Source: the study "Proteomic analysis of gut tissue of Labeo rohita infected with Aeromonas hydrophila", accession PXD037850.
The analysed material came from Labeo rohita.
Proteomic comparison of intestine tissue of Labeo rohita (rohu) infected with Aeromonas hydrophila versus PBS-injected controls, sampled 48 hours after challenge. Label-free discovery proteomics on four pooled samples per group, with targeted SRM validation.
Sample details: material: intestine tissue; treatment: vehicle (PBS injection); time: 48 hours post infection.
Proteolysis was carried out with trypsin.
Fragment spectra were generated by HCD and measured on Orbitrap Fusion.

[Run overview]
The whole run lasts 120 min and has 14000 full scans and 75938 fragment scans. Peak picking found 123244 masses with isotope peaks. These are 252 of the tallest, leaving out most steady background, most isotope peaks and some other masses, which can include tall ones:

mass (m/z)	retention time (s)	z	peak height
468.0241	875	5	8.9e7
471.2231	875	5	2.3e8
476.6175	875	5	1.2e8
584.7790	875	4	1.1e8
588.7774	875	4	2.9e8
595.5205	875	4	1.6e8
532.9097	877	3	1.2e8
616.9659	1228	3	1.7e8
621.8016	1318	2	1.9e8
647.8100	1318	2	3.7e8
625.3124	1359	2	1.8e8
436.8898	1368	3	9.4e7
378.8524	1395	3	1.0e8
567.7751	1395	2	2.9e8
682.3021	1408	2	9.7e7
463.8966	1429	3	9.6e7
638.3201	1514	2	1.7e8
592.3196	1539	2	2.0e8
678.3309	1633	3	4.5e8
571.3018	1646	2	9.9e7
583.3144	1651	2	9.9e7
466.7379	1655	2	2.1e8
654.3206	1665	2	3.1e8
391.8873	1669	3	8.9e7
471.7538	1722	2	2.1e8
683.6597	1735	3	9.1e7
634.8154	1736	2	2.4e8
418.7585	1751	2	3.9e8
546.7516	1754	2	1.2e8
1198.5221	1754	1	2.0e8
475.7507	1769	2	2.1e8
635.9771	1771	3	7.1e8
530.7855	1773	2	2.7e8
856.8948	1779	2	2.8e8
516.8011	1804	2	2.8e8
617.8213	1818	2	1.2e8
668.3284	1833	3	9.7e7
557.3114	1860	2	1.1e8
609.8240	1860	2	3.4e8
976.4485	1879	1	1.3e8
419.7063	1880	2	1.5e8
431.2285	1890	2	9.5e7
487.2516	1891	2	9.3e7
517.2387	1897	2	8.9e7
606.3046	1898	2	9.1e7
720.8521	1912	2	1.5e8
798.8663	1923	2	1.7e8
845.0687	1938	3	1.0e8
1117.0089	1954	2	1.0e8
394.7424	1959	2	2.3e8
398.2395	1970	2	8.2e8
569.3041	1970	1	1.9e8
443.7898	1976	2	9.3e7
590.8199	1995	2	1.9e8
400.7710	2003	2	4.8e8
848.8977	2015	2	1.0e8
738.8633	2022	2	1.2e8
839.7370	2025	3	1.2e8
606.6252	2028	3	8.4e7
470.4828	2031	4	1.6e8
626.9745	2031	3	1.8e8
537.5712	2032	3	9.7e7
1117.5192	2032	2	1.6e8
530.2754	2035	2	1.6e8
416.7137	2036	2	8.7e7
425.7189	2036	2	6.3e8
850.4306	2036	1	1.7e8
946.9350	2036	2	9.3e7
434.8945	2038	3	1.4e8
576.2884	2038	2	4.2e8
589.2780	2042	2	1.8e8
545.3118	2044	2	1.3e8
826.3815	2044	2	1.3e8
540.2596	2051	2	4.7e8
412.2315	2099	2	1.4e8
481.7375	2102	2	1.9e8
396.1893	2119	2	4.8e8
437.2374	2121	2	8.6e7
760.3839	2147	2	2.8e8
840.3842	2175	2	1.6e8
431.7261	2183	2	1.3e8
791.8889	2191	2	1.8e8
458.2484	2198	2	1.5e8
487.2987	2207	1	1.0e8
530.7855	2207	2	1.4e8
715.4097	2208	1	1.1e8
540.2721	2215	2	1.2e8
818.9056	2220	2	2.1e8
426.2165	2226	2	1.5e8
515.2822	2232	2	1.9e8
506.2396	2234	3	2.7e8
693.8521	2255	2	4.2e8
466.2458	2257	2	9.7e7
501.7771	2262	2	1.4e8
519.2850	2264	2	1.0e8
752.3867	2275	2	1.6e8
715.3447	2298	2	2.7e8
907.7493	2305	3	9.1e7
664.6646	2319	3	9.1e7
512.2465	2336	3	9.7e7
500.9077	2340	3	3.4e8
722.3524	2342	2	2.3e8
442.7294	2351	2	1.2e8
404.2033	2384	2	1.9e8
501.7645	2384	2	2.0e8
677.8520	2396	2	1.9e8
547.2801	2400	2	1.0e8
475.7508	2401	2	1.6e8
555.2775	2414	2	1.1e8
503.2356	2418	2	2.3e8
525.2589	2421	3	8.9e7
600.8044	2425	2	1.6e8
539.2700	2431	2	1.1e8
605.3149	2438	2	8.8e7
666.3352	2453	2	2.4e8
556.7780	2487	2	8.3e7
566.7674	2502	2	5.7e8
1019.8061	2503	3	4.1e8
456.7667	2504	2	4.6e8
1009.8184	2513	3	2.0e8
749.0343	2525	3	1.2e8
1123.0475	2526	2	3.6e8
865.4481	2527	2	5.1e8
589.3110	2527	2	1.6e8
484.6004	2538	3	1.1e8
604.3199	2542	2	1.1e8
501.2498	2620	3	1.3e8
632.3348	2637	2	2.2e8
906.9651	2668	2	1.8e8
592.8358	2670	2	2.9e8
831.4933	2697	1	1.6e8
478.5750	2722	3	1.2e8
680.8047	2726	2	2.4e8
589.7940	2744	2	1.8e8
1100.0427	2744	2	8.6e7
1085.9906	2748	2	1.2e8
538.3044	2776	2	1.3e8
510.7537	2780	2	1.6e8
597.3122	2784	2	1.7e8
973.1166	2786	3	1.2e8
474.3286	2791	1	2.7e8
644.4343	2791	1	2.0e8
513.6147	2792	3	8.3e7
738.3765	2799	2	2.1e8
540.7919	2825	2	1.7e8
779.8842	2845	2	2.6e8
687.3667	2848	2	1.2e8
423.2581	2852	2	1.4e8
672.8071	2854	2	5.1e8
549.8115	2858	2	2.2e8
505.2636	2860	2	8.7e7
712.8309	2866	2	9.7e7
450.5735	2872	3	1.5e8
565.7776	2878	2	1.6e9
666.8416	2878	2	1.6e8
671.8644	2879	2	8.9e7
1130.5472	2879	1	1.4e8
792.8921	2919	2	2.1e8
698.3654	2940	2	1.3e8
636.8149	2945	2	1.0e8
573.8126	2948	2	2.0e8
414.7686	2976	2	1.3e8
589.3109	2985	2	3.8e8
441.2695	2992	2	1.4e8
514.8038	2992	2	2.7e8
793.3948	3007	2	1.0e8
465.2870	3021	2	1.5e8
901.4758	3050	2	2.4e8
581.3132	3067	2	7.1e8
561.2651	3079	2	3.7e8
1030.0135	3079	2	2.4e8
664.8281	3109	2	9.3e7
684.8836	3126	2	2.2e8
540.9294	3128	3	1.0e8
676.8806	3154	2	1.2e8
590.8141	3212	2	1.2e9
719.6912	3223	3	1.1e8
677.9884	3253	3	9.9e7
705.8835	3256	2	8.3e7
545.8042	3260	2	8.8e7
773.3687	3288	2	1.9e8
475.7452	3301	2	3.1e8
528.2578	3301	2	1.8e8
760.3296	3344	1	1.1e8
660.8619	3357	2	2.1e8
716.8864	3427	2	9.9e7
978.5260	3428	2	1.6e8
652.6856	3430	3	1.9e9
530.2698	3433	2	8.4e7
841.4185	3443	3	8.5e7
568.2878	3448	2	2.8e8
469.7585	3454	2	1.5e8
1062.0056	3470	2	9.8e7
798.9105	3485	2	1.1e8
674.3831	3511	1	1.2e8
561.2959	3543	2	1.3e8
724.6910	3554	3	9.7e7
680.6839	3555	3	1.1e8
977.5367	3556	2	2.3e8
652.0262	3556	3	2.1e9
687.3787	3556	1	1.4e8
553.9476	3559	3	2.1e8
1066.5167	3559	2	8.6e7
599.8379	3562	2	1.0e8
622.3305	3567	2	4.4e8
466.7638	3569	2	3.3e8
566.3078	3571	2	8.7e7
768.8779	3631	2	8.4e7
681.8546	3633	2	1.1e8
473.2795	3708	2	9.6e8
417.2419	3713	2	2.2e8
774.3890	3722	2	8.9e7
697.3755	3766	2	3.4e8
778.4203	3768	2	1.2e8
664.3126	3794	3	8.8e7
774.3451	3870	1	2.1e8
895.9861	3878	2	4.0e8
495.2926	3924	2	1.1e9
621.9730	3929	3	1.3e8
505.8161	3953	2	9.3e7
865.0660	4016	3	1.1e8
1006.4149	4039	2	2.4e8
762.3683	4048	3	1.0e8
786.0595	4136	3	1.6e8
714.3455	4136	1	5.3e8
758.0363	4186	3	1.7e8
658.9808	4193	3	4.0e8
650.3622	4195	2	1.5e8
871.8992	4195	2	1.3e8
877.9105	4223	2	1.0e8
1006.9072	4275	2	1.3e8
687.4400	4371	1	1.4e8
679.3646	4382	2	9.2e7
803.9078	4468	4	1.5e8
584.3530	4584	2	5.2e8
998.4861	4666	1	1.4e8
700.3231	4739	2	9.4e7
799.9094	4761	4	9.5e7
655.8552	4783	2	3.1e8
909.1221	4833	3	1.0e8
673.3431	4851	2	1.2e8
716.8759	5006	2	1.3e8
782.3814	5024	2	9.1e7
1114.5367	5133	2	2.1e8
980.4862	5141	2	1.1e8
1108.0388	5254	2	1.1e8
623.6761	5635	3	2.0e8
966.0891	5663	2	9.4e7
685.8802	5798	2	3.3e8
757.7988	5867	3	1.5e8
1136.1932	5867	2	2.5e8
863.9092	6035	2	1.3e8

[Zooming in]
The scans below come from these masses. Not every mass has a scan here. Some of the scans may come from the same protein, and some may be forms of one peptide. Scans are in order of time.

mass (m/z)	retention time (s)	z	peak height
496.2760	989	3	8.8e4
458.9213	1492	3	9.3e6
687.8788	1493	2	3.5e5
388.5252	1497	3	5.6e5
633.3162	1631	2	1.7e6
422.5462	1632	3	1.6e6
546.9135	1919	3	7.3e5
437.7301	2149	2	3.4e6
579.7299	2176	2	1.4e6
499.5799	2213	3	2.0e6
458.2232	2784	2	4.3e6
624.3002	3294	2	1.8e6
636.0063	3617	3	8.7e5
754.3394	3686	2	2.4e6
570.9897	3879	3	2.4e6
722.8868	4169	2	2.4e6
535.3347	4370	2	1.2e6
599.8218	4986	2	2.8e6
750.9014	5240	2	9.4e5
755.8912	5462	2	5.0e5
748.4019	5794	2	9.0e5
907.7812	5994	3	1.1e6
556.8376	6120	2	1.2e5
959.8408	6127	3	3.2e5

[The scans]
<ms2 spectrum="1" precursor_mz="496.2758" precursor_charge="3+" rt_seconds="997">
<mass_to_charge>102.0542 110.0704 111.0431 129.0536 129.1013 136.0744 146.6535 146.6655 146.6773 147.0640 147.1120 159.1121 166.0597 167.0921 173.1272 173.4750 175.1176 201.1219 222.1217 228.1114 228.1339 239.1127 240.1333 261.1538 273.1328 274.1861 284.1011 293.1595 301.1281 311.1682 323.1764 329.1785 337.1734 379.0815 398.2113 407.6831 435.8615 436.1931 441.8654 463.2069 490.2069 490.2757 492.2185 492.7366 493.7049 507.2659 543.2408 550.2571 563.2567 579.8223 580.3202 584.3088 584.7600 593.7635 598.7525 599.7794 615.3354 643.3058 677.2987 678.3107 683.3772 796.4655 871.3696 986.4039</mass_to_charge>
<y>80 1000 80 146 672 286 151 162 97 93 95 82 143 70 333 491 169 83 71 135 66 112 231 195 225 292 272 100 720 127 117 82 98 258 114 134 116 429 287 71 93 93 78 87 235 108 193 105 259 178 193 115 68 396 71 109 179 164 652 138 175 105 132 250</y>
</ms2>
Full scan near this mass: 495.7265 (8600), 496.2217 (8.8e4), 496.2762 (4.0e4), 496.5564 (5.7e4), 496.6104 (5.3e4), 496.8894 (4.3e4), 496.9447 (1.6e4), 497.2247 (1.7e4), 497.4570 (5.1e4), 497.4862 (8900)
Proposed sequence: EKAPGAHLVSVHNK (confidence 0.99)
Ion assignments: 102.0542 is a1, 110.0704 is imm H, 129.1013 is y1-H2O, 147.1120 is y1, 240.1333 is b2-H2O, 261.1538 is y2, 311.1682 is b3-H2O, 329.1785 is b3, 337.1734 is b7-H2O^2+, 398.2113 is y3, 579.8223 is y11^2+, 580.3202 is y11^2+ 13C, 584.3088 is y5, 615.3354 is y12^2+, 683.3772 is y6, 796.4655 is y7

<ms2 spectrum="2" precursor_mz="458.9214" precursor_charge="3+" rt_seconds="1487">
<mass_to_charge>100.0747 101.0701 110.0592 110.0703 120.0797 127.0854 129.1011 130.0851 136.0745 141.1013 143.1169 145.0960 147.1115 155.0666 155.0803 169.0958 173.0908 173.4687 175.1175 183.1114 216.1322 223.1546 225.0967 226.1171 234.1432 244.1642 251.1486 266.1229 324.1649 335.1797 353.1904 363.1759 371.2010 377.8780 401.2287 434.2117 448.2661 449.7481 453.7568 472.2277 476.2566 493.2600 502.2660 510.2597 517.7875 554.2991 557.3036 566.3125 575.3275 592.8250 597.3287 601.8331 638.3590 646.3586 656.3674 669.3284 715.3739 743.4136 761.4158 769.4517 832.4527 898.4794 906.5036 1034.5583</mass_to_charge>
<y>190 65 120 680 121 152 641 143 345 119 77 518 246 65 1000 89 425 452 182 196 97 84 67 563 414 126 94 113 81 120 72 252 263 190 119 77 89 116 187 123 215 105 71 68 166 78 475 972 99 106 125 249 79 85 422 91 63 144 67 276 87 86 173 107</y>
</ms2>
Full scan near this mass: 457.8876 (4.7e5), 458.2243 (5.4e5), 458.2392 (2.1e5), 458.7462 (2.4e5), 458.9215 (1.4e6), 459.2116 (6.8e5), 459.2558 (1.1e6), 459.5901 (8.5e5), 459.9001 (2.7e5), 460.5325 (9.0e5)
Proposed sequence: ATAPGAHLVSVHSK (confidence 0.99)
Ion assignments: 110.0703 is imm H, 129.1011 is y1-H2O, 130.0851 is y1-NH3, 141.1013 is int AP-CO, 145.0960 is a2, 147.1115 is y1, 155.0803 is b2-H2O, 169.0958 is int AP, 173.0908 is b2, 216.1322 is a3, 223.1546 is int HL-CO, 225.0967 is int HS, 226.1171 is b3-H2O, 234.1432 is y2, 251.1486 is int HL, 266.1229 is int GAH, 324.1649 is int SVH, 353.1904 is y3-H2O, 363.1759 is int PGAH, 371.2010 is y3, 377.8780 is y11^3+, 453.7568 is y8^2+, 476.2566 is int PGAHL, 517.7875 is y10^2+, 557.3036 is y5, 566.3125 is y11^2+, 575.3275 is int PGAHLV, 592.8250 is y12-H2O^2+, 601.8331 is y12^2+, 638.3590 is y6-H2O, 656.3674 is y6, 769.4517 is y7, 906.5036 is y8, 1034.5583 is y10

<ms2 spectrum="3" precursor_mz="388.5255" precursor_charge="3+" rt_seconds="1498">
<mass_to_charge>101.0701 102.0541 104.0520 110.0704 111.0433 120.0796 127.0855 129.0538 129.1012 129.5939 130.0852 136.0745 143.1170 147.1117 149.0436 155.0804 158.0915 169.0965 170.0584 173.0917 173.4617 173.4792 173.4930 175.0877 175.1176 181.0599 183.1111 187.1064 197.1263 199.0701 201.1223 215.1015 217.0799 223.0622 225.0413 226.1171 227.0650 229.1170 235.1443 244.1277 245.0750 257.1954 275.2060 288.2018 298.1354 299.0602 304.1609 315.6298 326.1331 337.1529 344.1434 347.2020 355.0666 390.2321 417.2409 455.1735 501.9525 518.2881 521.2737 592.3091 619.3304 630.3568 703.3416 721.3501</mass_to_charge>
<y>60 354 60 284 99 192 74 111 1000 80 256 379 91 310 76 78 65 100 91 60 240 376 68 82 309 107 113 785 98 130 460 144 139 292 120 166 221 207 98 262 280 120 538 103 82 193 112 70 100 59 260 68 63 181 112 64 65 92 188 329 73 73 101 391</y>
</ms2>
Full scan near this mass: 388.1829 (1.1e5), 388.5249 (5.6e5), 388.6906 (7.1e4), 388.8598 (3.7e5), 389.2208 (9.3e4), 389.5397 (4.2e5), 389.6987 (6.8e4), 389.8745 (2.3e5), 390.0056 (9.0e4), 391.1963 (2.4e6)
Proposed sequence: VEDVEAMDKK (confidence 0.99)
Ion assignments: 102.0541 is imm E, 104.0520 is imm M, 129.1012 is y1-H2O, 129.5939 is y2-NH3^2+, 130.0852 is y1-NH3, 147.1117 is y1, 187.1064 is y3-NH3^2+, 201.1223 is a2, 229.1170 is b2, 257.1954 is y2-H2O, 275.2060 is y2, 326.1331 is b3-H2O, 344.1434 is b3, 390.2321 is y3, 521.2737 is y4, 592.3091 is y5, 703.3416 is y6-H2O, 721.3501 is y6

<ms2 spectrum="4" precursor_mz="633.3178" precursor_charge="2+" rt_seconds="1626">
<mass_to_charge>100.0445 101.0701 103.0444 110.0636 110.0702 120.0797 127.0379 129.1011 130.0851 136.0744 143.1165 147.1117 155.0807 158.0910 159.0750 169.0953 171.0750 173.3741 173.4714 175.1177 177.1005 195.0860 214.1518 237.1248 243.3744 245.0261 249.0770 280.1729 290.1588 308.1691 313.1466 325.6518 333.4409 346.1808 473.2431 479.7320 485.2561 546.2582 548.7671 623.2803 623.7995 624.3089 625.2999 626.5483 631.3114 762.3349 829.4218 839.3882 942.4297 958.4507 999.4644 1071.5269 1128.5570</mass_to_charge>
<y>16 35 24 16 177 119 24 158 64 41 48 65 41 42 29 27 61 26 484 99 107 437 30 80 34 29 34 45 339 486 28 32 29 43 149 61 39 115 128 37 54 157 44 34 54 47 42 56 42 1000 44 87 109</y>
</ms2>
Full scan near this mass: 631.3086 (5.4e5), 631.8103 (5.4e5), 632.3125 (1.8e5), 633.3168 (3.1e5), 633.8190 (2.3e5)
Proposed sequence: HGIPVTDAEGNR (confidence 0.99)
Ion assignments: 110.0702 is imm H, 158.0910 is y1-NH3, 175.1177 is y1, 195.0860 is b2, 280.1729 is a3, 290.1588 is b3-H2O, 308.1691 is b3, 346.1808 is y3, 479.7320 is y9^2+, 546.2582 is y5, 624.3089 is prec-H2O^2+, 762.3349 is y7, 958.4507 is y9, 1071.5269 is y10, 1128.5570 is y11

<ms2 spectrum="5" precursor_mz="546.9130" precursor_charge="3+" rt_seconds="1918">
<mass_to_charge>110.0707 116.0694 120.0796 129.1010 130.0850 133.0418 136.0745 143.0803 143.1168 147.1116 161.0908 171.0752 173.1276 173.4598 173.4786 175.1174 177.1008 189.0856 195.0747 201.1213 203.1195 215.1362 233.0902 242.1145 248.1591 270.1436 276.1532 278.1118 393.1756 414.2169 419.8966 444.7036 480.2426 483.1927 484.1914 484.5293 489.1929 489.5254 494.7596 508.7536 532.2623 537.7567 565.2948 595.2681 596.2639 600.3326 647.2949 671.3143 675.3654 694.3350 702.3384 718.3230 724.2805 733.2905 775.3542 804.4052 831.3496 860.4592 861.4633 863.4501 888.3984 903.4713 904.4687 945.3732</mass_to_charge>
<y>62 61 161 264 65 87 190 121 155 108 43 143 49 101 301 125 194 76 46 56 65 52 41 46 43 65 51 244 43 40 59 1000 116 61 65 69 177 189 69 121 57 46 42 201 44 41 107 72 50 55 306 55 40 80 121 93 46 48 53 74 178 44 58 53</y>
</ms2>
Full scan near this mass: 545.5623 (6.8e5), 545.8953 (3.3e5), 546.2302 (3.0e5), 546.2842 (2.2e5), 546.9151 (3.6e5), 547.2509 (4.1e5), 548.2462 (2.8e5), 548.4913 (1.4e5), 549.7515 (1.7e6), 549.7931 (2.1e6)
Proposed sequence: C[+57.0215]PKPTSC[+57.0215]NVDGFEK (confidence 0.90)
Ion assignments: 120.0796 is imm F, 129.1010 is y1-H2O, 130.0850 is y1-NH3, 133.0418 is a1, 147.1116 is y1, 276.1532 is y2, 480.2426 is y4, 595.2681 is y5, 671.3143 is b6, 694.3350 is y6, 831.3496 is b7

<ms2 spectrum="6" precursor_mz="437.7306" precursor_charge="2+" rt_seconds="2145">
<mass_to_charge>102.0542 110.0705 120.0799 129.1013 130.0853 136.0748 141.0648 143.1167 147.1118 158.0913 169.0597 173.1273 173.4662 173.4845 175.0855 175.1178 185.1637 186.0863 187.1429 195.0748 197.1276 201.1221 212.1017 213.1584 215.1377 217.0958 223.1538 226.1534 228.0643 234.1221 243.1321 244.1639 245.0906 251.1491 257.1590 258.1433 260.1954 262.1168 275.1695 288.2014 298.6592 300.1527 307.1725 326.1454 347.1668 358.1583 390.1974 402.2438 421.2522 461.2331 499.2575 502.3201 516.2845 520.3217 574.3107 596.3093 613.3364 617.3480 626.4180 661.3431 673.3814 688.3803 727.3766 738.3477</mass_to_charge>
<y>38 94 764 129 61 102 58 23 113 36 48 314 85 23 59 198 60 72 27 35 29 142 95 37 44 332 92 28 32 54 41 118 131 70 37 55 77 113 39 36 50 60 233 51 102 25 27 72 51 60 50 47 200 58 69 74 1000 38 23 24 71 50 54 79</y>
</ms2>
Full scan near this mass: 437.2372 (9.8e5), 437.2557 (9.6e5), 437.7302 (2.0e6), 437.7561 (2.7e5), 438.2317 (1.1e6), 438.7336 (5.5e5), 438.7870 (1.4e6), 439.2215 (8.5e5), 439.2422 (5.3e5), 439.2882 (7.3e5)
Proposed sequence: FNPNNLR (confidence 0.99)
Ion assignments: 120.0799 is imm F, 158.0913 is y1-NH3, 175.1178 is y1, 212.1017 is int NP, 234.1221 is a2, 245.0906 is b2-NH3, 262.1168 is b2, 288.2014 is y2, 298.6592 is y5-NH3^2+, 307.1725 is y5^2+, 326.1454 is int NPN, 402.2438 is y3, 499.2575 is y4-NH3, 516.2845 is y4, 596.3093 is y5-NH3, 613.3364 is y5, 727.3766 is y6

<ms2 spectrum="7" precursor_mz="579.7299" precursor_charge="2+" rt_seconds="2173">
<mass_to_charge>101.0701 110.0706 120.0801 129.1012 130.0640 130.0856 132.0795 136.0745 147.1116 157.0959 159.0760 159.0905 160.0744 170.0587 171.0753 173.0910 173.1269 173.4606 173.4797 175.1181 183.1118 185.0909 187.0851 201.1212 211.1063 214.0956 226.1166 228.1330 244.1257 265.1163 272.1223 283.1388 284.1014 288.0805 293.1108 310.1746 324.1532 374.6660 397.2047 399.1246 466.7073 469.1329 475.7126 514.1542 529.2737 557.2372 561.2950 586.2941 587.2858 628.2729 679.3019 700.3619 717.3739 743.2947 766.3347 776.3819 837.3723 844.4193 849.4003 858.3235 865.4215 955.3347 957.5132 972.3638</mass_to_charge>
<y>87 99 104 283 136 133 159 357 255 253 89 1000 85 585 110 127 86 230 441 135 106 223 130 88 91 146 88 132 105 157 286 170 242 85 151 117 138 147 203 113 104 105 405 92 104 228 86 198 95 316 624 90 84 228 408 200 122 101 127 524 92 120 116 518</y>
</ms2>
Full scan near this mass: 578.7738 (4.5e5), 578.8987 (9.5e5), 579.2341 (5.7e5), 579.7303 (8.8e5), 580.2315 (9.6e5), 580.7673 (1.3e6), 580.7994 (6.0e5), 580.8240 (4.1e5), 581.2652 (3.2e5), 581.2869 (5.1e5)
Proposed sequence: WNDDAC[+57.0215]SYK (confidence 0.99)
Ion assignments: 129.1012 is y1-H2O, 130.0856 is y1-NH3, 136.0745 is imm Y, 147.1116 is y1, 159.0905 is imm W, 284.1014 is b2-NH3, 310.1746 is y2, 397.2047 is y3, 399.1246 is b3-NH3, 514.1542 is b4-NH3, 557.2372 is y4, 628.2729 is y5, 743.2947 is y6, 858.3235 is y7, 955.3347 is y8-NH3, 972.3638 is y8

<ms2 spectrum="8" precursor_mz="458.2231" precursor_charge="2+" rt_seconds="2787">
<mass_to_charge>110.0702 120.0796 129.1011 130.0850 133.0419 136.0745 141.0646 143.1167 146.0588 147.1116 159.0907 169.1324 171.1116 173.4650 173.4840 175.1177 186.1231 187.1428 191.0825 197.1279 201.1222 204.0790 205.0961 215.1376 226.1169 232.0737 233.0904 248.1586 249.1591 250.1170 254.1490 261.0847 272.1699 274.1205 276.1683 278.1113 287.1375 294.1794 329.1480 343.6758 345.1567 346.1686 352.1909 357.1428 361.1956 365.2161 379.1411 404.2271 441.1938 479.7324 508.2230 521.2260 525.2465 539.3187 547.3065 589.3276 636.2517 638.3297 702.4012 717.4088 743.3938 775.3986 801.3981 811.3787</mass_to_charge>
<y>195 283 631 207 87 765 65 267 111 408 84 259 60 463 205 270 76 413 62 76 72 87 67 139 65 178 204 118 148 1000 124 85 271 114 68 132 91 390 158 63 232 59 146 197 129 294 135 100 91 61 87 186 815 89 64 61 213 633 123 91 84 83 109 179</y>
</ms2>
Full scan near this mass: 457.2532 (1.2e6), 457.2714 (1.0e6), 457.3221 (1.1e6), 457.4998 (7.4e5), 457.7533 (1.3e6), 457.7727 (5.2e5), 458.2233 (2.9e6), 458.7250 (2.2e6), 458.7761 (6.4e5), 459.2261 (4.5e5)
Proposed sequence: NYIC[+57.0215]AFK (confidence 0.99)
Ion assignments: 120.0796 is imm F, 129.1011 is y1-H2O, 130.0850 is y1-NH3, 133.0419 is imm C(cam), 136.0745 is imm Y, 147.1116 is y1, 204.0790 is int C[+57.0215]A-CO, 232.0737 is int C[+57.0215]A, 250.1170 is a2, 261.0847 is b2-NH3, 274.1205 is int IC[+57.0215], 276.1683 is y2-H2O, 278.1113 is b2, 294.1794 is y2, 345.1567 is int IC[+57.0215]A, 365.2161 is y3, 379.1411 is int C[+57.0215]AF, 508.2230 is y4-NH3, 525.2465 is y4, 638.3297 is y5, 801.3981 is y6

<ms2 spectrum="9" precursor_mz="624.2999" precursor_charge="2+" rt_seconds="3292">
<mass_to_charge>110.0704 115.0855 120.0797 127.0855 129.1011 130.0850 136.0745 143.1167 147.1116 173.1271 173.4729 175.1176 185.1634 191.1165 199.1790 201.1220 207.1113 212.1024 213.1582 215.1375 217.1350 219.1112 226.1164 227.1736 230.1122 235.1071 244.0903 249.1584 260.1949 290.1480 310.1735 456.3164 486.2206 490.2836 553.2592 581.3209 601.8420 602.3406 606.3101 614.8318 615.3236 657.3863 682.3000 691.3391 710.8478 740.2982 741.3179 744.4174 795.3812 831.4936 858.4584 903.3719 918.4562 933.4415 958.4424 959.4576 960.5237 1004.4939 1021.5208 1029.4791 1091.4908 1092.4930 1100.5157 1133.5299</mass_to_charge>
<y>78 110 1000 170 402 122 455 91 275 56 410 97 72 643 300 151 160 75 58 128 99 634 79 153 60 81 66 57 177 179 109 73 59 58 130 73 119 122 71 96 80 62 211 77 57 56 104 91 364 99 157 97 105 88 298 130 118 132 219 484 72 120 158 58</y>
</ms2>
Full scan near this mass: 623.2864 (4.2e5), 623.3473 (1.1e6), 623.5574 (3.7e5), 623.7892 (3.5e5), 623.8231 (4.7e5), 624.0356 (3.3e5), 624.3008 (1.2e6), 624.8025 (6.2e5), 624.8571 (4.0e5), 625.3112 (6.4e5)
Proposed sequence: FAAYLENEYK (confidence 0.99)
Ion assignments: 120.0797 is imm F, 129.1011 is y1-H2O, 130.0850 is y1-NH3, 136.0745 is imm Y, 147.1116 is y1, 191.1165 is a2, 207.1113 is int AY-CO, 219.1112 is b2, 235.1071 is int AY, 244.0903 is int EN, 290.1480 is b3, 310.1735 is y2, 553.2592 is y4, 682.3000 is y5, 795.3812 is y6, 958.4424 is y7, 1029.4791 is y8, 1100.5157 is y9
Apparently also in the isolation window: LLYNSSNPVLK, charge 2, m/z 624.35; its peaks: 227.1736 is b2, 260.1949 is y2, 456.3164 is y4, 657.3863 is y6, 744.4174 is y7, 858.4584 is y8, 1021.5208 is y9

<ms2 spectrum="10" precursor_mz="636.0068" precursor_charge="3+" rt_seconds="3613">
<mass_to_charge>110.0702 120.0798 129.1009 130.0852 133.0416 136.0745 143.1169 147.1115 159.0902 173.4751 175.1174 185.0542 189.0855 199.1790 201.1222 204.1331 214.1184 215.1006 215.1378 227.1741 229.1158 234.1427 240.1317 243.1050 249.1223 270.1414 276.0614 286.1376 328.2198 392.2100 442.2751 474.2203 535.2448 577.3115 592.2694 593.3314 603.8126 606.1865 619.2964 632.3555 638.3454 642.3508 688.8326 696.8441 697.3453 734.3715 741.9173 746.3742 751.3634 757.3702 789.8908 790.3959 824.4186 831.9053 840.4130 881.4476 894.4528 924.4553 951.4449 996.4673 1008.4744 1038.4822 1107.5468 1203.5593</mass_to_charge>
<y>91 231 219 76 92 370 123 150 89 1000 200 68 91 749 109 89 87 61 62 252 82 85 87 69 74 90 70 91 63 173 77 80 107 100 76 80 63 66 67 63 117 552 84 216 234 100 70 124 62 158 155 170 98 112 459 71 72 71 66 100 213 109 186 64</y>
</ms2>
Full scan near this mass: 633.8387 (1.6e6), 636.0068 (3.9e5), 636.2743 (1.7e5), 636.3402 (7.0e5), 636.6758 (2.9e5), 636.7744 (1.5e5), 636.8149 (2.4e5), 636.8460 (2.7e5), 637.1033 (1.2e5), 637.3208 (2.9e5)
Proposed sequence: LITSVGEVVNHDPVVGDR (confidence 0.99)
Ion assignments: 110.0702 is imm H, 175.1174 is y1, 199.1790 is a2, 227.1741 is b2, 286.1376 is int VGE, 328.2198 is b3, 603.8126 is y11^2+, 642.3508 is y6, 696.8441 is y13^2+, 697.3453 is y13^2+ 13C, 746.3742 is y14^2+, 757.3702 is y7, 789.8908 is y15^2+, 790.3959 is y15^2+ 13C, 831.9053 is y16-NH3^2+, 840.4130 is y16^2+, 1008.4744 is y9, 1107.5468 is y10

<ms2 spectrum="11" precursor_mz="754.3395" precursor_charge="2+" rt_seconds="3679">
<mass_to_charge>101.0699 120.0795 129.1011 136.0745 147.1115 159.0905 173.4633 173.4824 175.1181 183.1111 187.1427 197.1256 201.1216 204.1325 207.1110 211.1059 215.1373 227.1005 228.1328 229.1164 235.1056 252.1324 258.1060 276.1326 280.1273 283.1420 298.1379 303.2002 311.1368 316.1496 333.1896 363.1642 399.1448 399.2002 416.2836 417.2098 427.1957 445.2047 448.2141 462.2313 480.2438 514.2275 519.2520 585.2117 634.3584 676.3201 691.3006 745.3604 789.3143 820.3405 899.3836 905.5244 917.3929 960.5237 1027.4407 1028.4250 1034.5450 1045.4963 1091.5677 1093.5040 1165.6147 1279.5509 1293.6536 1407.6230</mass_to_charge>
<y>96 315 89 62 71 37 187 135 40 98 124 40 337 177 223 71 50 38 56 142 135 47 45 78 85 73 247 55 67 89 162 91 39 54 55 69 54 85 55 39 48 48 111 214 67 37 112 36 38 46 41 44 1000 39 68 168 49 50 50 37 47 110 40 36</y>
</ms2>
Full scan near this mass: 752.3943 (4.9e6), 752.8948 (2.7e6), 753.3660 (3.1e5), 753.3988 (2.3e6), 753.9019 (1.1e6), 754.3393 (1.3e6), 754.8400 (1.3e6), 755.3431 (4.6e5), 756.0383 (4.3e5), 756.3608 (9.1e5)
Proposed sequence: EVSFQPEGDADWK (confidence 0.99)
Ion assignments: 101.0699 is imm Q, 120.0795 is imm F, 129.1011 is y1-H2O, 147.1115 is y1, 159.0905 is imm W, 201.1216 is a2, 207.1110 is int SF-CO, 211.1059 is b2-H2O, 227.1005 is int PE, 229.1164 is b2, 235.1056 is int SF, 276.1326 is int FQ, 298.1379 is b3-H2O, 316.1496 is b3, 333.1896 is y2, 363.1642 is int SFQ, 399.1448 is int PEGD, 445.2047 is b4-H2O, 448.2141 is y3, 462.2313 is int VSFQ, 514.2275 is y9-H2O^2+, 519.2520 is y4, 585.2117 is int PEGDAD, 691.3006 is y6, 820.3405 is y7, 899.3836 is y8-H2O, 917.3929 is y8, 1027.4407 is y9-H2O, 1028.4250 is y9-NH3, 1279.5509 is y11

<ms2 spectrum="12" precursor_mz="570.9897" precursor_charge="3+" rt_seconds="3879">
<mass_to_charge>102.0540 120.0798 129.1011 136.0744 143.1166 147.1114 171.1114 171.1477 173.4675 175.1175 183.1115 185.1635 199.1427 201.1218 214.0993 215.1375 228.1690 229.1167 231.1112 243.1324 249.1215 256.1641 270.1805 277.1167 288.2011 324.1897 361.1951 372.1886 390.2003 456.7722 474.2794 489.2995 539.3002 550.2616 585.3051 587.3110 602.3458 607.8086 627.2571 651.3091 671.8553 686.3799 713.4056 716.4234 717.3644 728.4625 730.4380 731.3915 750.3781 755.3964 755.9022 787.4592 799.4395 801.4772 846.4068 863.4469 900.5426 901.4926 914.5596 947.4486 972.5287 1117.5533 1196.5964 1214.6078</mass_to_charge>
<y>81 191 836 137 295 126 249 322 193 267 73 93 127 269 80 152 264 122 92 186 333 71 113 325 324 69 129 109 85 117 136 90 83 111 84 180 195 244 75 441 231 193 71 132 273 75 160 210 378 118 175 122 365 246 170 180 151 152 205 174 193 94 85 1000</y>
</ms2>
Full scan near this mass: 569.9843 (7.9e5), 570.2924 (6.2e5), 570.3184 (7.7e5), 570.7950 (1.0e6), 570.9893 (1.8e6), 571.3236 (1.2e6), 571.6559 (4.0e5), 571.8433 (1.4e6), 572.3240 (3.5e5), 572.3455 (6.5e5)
Proposed sequence: LGVVKPGLTEDQLWR (confidence 0.99)
Ion assignments: 102.0540 is imm E, 143.1166 is a2, 171.1114 is b2, 175.1175 is y1, 256.1641 is int GVV, 270.1805 is b3, 361.1951 is y2, 474.2794 is y3, 585.3051 is y4-NH3, 602.3458 is y4, 607.8086 is y10^2+, 671.8553 is y11^2+, 717.3644 is y5, 799.4395 is y14^2+, 846.4068 is y6, 947.4486 is y7, 1117.5533 is y9, 1196.5964 is y10-H2O, 1214.6078 is y10
Apparently also in the isolation window: EFIVTLM[+15.9949]DR, charge 2, m/z 570.29; its peaks: 277.1167 is b2, 390.2003 is b3, 550.2616 is y4, 651.3091 is y5, 750.3781 is y6

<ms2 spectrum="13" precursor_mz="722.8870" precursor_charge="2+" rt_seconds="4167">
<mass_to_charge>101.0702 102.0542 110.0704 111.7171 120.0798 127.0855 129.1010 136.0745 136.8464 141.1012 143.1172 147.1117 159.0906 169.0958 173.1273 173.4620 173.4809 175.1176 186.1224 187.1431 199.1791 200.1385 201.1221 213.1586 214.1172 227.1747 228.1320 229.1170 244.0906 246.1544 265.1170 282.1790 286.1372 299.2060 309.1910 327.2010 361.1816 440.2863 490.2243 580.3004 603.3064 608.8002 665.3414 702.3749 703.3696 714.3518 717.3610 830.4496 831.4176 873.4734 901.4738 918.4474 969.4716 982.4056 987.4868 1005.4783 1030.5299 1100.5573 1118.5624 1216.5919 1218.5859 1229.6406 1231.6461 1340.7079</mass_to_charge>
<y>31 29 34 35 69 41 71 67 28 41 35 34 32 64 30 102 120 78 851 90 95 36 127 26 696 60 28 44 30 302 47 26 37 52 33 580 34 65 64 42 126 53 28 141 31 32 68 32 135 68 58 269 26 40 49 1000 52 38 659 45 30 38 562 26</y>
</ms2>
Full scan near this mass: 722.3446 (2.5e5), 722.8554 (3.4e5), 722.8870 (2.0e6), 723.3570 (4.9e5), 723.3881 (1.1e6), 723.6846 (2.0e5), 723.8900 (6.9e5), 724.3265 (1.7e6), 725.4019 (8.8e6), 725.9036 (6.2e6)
Proposed sequence: NVLLSSEVLEDAR (confidence 0.99)
Ion assignments: 102.0542 is imm E, 173.1273 is int LS-CO, 175.1176 is y1, 186.1224 is a2, 199.1791 is int LL-CO, 201.1221 is int LS, 213.1586 is int VL, 214.1172 is b2, 227.1747 is int LL, 229.1170 is int EV, 246.1544 is y2, 299.2060 is a3, 309.1910 is b3-H2O, 327.2010 is b3, 361.1816 is y3, 440.2863 is b4, 490.2243 is y4, 603.3064 is y5, 702.3749 is y6, 831.4176 is y7, 918.4474 is y8, 1005.4783 is y9, 1100.5573 is y10-H2O, 1118.5624 is y10, 1231.6461 is y11

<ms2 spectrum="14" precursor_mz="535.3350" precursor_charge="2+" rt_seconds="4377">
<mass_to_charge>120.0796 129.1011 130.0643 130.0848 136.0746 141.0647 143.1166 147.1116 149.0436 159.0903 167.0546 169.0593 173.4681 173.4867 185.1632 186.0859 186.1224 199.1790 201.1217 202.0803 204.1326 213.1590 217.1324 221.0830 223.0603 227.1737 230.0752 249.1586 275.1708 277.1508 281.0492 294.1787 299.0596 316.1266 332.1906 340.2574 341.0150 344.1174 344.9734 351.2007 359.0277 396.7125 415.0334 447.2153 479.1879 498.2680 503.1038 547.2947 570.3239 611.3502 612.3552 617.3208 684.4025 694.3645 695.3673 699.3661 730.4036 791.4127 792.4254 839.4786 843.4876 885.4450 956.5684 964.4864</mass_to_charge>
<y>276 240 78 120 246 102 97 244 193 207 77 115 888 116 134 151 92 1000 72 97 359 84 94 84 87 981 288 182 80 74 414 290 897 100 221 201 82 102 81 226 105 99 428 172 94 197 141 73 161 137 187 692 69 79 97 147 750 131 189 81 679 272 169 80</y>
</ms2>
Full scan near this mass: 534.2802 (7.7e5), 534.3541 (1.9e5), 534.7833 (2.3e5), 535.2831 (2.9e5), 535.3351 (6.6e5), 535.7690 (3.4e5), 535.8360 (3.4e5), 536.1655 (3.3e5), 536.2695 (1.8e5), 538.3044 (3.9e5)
Proposed sequence: ILILGLDGAGK (confidence 0.95)
Ion assignments: 129.1011 is y1-H2O, 130.0848 is y1-NH3, 147.1116 is y1, 186.0859 is int GAG, 186.1224 is y2-H2O, 199.1790 is a2, 204.1326 is y2, 227.1737 is b2, 275.1708 is y3, 332.1906 is y4, 340.2574 is b3, 447.2153 is y5, 617.3208 is y7, 730.4036 is y8, 843.4876 is y9, 956.5684 is y10

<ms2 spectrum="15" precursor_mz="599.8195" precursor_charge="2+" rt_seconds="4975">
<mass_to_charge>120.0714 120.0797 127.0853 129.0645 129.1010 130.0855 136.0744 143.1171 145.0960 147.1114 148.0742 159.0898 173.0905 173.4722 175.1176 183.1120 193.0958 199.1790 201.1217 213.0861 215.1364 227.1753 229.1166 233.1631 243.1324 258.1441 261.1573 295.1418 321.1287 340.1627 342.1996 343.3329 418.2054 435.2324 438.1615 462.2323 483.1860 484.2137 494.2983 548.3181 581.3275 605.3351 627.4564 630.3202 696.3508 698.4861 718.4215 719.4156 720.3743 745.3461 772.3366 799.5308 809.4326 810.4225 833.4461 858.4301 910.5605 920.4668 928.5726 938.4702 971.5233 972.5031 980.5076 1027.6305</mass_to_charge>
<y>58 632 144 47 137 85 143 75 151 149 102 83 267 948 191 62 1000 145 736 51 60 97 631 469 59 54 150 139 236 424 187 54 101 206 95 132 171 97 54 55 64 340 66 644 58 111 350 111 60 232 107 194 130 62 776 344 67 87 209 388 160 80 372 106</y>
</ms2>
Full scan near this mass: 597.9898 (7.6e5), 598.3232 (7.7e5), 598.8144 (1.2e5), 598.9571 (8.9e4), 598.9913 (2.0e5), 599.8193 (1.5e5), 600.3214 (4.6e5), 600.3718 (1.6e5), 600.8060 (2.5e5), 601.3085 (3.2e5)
Proposed sequence: FLEDLSTFVK (confidence 0.98)
Ion assignments: 120.0797 is imm F, 129.1010 is y1-H2O, 130.0855 is y1-NH3, 147.1114 is y1, 233.1631 is a2, 261.1573 is b2, 494.2983 is y4, 581.3275 is y5, 809.4326 is y7, 920.4668 is y8-H2O, 938.4702 is y8

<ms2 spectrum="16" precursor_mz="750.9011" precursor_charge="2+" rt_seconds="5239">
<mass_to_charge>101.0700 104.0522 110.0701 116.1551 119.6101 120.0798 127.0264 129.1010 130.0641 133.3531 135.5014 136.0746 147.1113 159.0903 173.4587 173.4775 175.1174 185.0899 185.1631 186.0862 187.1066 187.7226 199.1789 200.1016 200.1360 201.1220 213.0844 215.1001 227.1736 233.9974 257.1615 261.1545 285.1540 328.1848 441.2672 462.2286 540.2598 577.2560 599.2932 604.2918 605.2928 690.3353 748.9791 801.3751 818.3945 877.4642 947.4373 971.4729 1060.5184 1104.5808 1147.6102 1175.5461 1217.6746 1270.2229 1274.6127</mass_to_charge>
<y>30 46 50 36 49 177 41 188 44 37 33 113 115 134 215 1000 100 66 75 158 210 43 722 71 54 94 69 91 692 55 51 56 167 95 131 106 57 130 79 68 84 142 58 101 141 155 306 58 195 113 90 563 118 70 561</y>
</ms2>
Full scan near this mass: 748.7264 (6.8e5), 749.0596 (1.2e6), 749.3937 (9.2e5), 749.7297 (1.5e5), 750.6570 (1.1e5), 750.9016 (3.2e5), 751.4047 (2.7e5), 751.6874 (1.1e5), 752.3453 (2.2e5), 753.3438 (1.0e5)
Proposed sequence: ILVDIEQLDWEK (confidence 0.99)
Ion assignments: 101.0700 is imm Q, 129.1010 is y1-H2O, 147.1113 is y1, 159.0903 is imm W, 187.1066 is int VD-CO, 199.1789 is a2, 215.1001 is int VD, 227.1736 is b2, 328.1848 is int LVD, 441.2672 is b4, 462.2286 is y3, 577.2560 is y4, 690.3353 is y5, 801.3751 is y6-NH3, 818.3945 is y6, 947.4373 is y7, 1060.5184 is y8, 1175.5461 is y9, 1274.6127 is y10

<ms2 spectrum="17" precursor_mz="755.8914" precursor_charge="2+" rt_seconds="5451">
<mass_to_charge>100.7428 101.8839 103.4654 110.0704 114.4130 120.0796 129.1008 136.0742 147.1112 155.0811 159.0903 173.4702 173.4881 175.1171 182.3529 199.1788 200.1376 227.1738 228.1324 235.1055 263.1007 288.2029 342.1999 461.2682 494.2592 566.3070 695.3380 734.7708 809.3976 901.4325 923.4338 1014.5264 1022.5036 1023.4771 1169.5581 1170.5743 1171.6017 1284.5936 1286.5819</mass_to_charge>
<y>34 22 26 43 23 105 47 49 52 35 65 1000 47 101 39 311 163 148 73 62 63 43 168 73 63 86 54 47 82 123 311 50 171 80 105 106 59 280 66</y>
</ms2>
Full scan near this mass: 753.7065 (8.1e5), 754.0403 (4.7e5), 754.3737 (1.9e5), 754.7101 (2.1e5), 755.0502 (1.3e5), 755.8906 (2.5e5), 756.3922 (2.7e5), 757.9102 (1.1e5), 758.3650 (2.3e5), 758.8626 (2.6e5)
Proposed sequence: LLDFVNNEMFIR (confidence 0.99)
Ion assignments: 120.0796 is imm F, 175.1171 is y1, 199.1788 is a2, 227.1738 is b2, 235.1055 is int DF-CO, 263.1007 is int DF, 288.2029 is y2, 342.1999 is b3, 566.3070 is y4, 809.3976 is y6, 923.4338 is y7, 1022.5036 is y8, 1169.5581 is y9, 1284.5936 is y10

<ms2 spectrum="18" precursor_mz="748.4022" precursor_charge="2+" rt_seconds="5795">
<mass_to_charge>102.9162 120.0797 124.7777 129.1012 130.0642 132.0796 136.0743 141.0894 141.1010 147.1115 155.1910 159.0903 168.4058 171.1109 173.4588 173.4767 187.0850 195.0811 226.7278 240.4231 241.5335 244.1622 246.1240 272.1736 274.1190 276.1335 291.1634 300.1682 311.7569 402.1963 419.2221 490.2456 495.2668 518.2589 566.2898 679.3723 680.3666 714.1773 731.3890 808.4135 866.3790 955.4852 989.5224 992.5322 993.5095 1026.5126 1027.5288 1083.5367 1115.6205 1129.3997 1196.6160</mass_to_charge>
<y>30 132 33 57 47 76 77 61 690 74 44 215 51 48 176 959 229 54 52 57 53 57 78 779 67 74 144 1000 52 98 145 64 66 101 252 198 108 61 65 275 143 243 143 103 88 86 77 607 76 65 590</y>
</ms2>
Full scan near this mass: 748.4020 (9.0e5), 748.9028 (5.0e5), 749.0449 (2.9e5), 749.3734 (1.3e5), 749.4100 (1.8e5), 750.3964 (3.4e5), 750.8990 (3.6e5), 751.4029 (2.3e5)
Proposed sequence: IWLGAFELFQSGK (confidence 0.99)
Ion assignments: 120.0797 is imm F, 129.1012 is y1-H2O, 147.1115 is y1, 159.0903 is imm W, 171.1109 is int LG, 272.1736 is a2, 276.1335 is int FQ, 291.1634 is y3, 300.1682 is b2, 402.1963 is y4-NH3, 419.2221 is y4, 518.2589 is int ELFQ, 566.2898 is y5, 679.3723 is y6, 808.4135 is y7, 955.4852 is y8, 1026.5126 is y9, 1083.5367 is y10, 1196.6160 is y11

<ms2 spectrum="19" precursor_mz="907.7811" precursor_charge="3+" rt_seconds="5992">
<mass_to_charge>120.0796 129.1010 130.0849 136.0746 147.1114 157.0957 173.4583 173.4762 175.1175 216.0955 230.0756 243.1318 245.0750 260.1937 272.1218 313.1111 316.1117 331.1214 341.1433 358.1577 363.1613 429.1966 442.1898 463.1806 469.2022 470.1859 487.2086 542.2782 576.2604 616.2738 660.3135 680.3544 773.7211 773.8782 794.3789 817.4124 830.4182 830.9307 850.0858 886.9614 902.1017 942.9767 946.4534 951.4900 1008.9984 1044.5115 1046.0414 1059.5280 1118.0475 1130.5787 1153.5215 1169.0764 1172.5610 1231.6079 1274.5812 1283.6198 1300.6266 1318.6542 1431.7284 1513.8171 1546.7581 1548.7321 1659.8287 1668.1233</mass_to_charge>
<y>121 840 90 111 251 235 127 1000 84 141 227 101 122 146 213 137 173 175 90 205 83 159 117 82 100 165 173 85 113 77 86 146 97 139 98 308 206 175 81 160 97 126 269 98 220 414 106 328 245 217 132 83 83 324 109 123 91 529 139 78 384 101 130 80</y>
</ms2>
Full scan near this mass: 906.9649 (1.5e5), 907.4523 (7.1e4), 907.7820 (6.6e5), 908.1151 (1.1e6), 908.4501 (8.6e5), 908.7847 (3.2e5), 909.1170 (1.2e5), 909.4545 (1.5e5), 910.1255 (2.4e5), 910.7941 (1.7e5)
Proposed sequence: GVDNTFADELIDLSTALEHQEYIK (confidence 0.99)
Ion assignments: 120.0796 is imm F, 129.1010 is a2, 130.0849 is y1-NH3, 136.0746 is imm Y, 147.1114 is y1, 157.0957 is b2, 216.0955 is int NT, 230.0756 is int DN, 243.1318 is int EL, 245.0750 is int DE, 260.1937 is y2, 272.1218 is b3, 313.1111 is int DNT-H2O, 316.1117 is int ADE, 331.1214 is int DNT, 358.1577 is int DEL, 363.1613 is int NTF, 463.1806 is int FADE, 469.2022 is b5-H2O, 470.1859 is b5-NH3, 487.2086 is b5, 616.2738 is b6-H2O, 680.3544 is y5, 773.8782 is y13^2+, 817.4124 is y6, 830.4182 is y14^2+, 886.9614 is y15^2+, 902.1017 is prec-NH3^3+, 942.9767 is y16-NH3^2+, 946.4534 is y7, 951.4900 is y16^2+, 1008.9984 is y17^2+, 1044.5115 is y18^2+, 1059.5280 is y8, 1118.0475 is y19^2+, 1130.5787 is y9, 1231.6079 is y10, 1274.5812 is y22-NH3^2+, 1300.6266 is y11-H2O, 1318.6542 is y11, 1431.7284 is y12, 1546.7581 is y13, 1659.8287 is y14

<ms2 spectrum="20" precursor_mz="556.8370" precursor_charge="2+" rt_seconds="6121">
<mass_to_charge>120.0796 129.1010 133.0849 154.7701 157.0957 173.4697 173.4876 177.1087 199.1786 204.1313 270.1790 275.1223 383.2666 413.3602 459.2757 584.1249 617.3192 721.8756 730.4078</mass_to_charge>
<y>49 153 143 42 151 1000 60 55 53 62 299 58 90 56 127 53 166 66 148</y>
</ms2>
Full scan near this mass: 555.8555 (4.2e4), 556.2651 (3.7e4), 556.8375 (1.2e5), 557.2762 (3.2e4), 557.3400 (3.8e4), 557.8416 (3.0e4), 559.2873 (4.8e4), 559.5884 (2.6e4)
Proposed sequence: [+43.0058]-ILLLGLDGAGK (confidence 0.45); [+43.0058]-ILILGLDGAGK (confidence 0.45)
Mass alone cannot separate the I and L versions.
Ion assignments (best match): 129.1010 is a1, 157.0957 is b1, 204.1313 is y2, 270.1790 is b2, 383.2666 is b3, 617.3192 is y7, 730.4078 is y8

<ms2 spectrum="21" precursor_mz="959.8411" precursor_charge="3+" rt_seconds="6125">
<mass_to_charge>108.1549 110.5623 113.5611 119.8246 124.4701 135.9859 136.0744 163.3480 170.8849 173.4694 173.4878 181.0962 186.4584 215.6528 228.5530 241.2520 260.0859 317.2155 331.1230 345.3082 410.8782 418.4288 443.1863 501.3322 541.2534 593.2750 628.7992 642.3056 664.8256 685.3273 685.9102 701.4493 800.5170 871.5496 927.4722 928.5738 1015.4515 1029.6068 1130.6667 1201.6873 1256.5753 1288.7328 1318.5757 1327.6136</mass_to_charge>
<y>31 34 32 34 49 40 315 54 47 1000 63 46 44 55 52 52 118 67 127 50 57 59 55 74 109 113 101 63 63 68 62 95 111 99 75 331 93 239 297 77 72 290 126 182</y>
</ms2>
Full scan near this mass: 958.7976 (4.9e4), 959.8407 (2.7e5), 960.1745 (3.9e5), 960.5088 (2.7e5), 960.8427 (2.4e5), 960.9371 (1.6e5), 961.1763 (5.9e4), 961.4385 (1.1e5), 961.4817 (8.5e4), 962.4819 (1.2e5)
Proposed sequence: SGDAPITMNQLGAAYVSATTGAVVTALGLK (confidence 0.99)
Ion assignments: 136.0744 is imm Y, 215.6528 is y4^2+, 260.0859 is b3, 317.2155 is y3, 331.1230 is b4, 501.3322 is y5, 541.2534 is b6, 642.3056 is b7, 685.3273 is int PITMNQ, 701.4493 is y7, 800.5170 is y8, 871.5496 is y9, 928.5738 is y10, 1015.4515 is b10, 1029.6068 is y11, 1130.6667 is y12, 1201.6873 is y13, 1256.5753 is b13, 1288.7328 is y14, 1327.6136 is b14

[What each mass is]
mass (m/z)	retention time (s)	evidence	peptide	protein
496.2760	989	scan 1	EKAPGAHLVSVHNK	Lectin-like protein (A0A498ML17)
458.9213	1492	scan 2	ATAPGAHLVSVHSK	Lectin-like protein (A0A498ML17)
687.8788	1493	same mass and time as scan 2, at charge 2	ATAPGAHLVSVHSK	Lectin-like protein (A0A498ML17)
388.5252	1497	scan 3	VEDVEAMDKK	Alpha-1,4 glucan phosphorylase (A0ABQ8LXA3)
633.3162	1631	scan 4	HGIPVTDAEGNR	Sideroflexin-1 (A0ABQ8M446)
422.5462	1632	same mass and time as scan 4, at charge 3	HGIPVTDAEGNR	Sideroflexin-1 (A0ABQ8M446)
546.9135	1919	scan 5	C[+57.0215]PKPTSC[+57.0215]NVDGFEK	Lectin-like protein (A0A498ML17)
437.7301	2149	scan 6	FNPNNLR	Lectin-like protein (A0A498ML17)
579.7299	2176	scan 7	WNDDAC[+57.0215]SYK	a variant or close relative of Lectin-like protein (A0A498ML17)
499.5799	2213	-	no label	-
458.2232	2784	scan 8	NYIC[+57.0215]AFK	Lectin-like protein (A0A498ML17)
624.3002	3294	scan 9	FAAYLENEYK	Alpha-1,4 glucan phosphorylase (A0ABQ8LXA3)
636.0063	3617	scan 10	LITSVGEVVNHDPVVGDR	Alpha-1,4 glucan phosphorylase (A0ABQ8LXA3)
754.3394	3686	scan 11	EVSFQPEGDADWK	Complement component 1 Q subcomponent-binding protein, mitochondrial (A0A498NKL6)
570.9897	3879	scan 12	LGVVKPGLTEDQLWR	Sideroflexin-1 (A0ABQ8M446)
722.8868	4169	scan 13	NVLLSSEVLEDAR	Sideroflexin-1 (A0ABQ8M446)
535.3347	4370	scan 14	ILILGLDGAGK	ADP-ribosylation factor-like protein 1 (A0ABQ8MRT2)
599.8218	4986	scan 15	FLEDLSTFVK	Complement component 1 Q subcomponent-binding protein, mitochondrial (A0A498NKL6)
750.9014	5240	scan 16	ILVDIEQLDWEK	Alpha-1,4 glucan phosphorylase (A0ABQ8LXA3)
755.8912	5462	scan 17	LLDFVNNEMFIR	Alpha-1,4 glucan phosphorylase (A0ABQ8LXA3)
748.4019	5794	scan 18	IWLGAFELFQSGK	Lectin-like protein (A0A498ML17)
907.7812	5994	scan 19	GVDNTFADELIDLSTALEHQEYIK	Complement component 1 Q subcomponent-binding protein, mitochondrial (A0A498NKL6)
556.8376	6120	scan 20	[+43.0058]-ILLLGLDGAGK (I or L uncertain)	ADP-ribosylation factor-like protein 1 (A0ABQ8MRT2)
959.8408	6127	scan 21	SGDAPITMNQLGAAYVSATTGAVVTALGLK	Sideroflexin-1 (A0ABQ8M446)

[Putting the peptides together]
- Scans 1, 2, 5, 6, 7, 8 and 18: 7 peptides of Lectin-like protein (ROHU_025336, A0A498ML17) or of its close relatives.
- Scans 3, 9, 10, 16 and 17: 5 peptides of Alpha-1,4 glucan phosphorylase (H4Q32_010959, A0ABQ8LXA3). These scans cover residues 353-364, 522-533, 546-555, 623-640 and 716-725 of its 843 residues.
- Scans 4, 12, 13 and 21: 4 peptides of Sideroflexin-1 (H4Q32_009037, A0ABQ8M446). These scans cover residues 36-48, 56-70, 137-166 and 203-214 of its 322 residues.
- Scans 11, 15 and 19: 3 peptides of Complement component 1 Q subcomponent-binding protein, mitochondrial (ROHU_004635, A0A498NKL6). These scans cover residues 203-215 and 242-275 of its 277 residues.
- Scans 14 and 20: 2 peptides of ADP-ribosylation factor-like protein 1 (H4Q32_021867, A0ABQ8MRT2). These scans cover residues 3-13 of its 154 residues.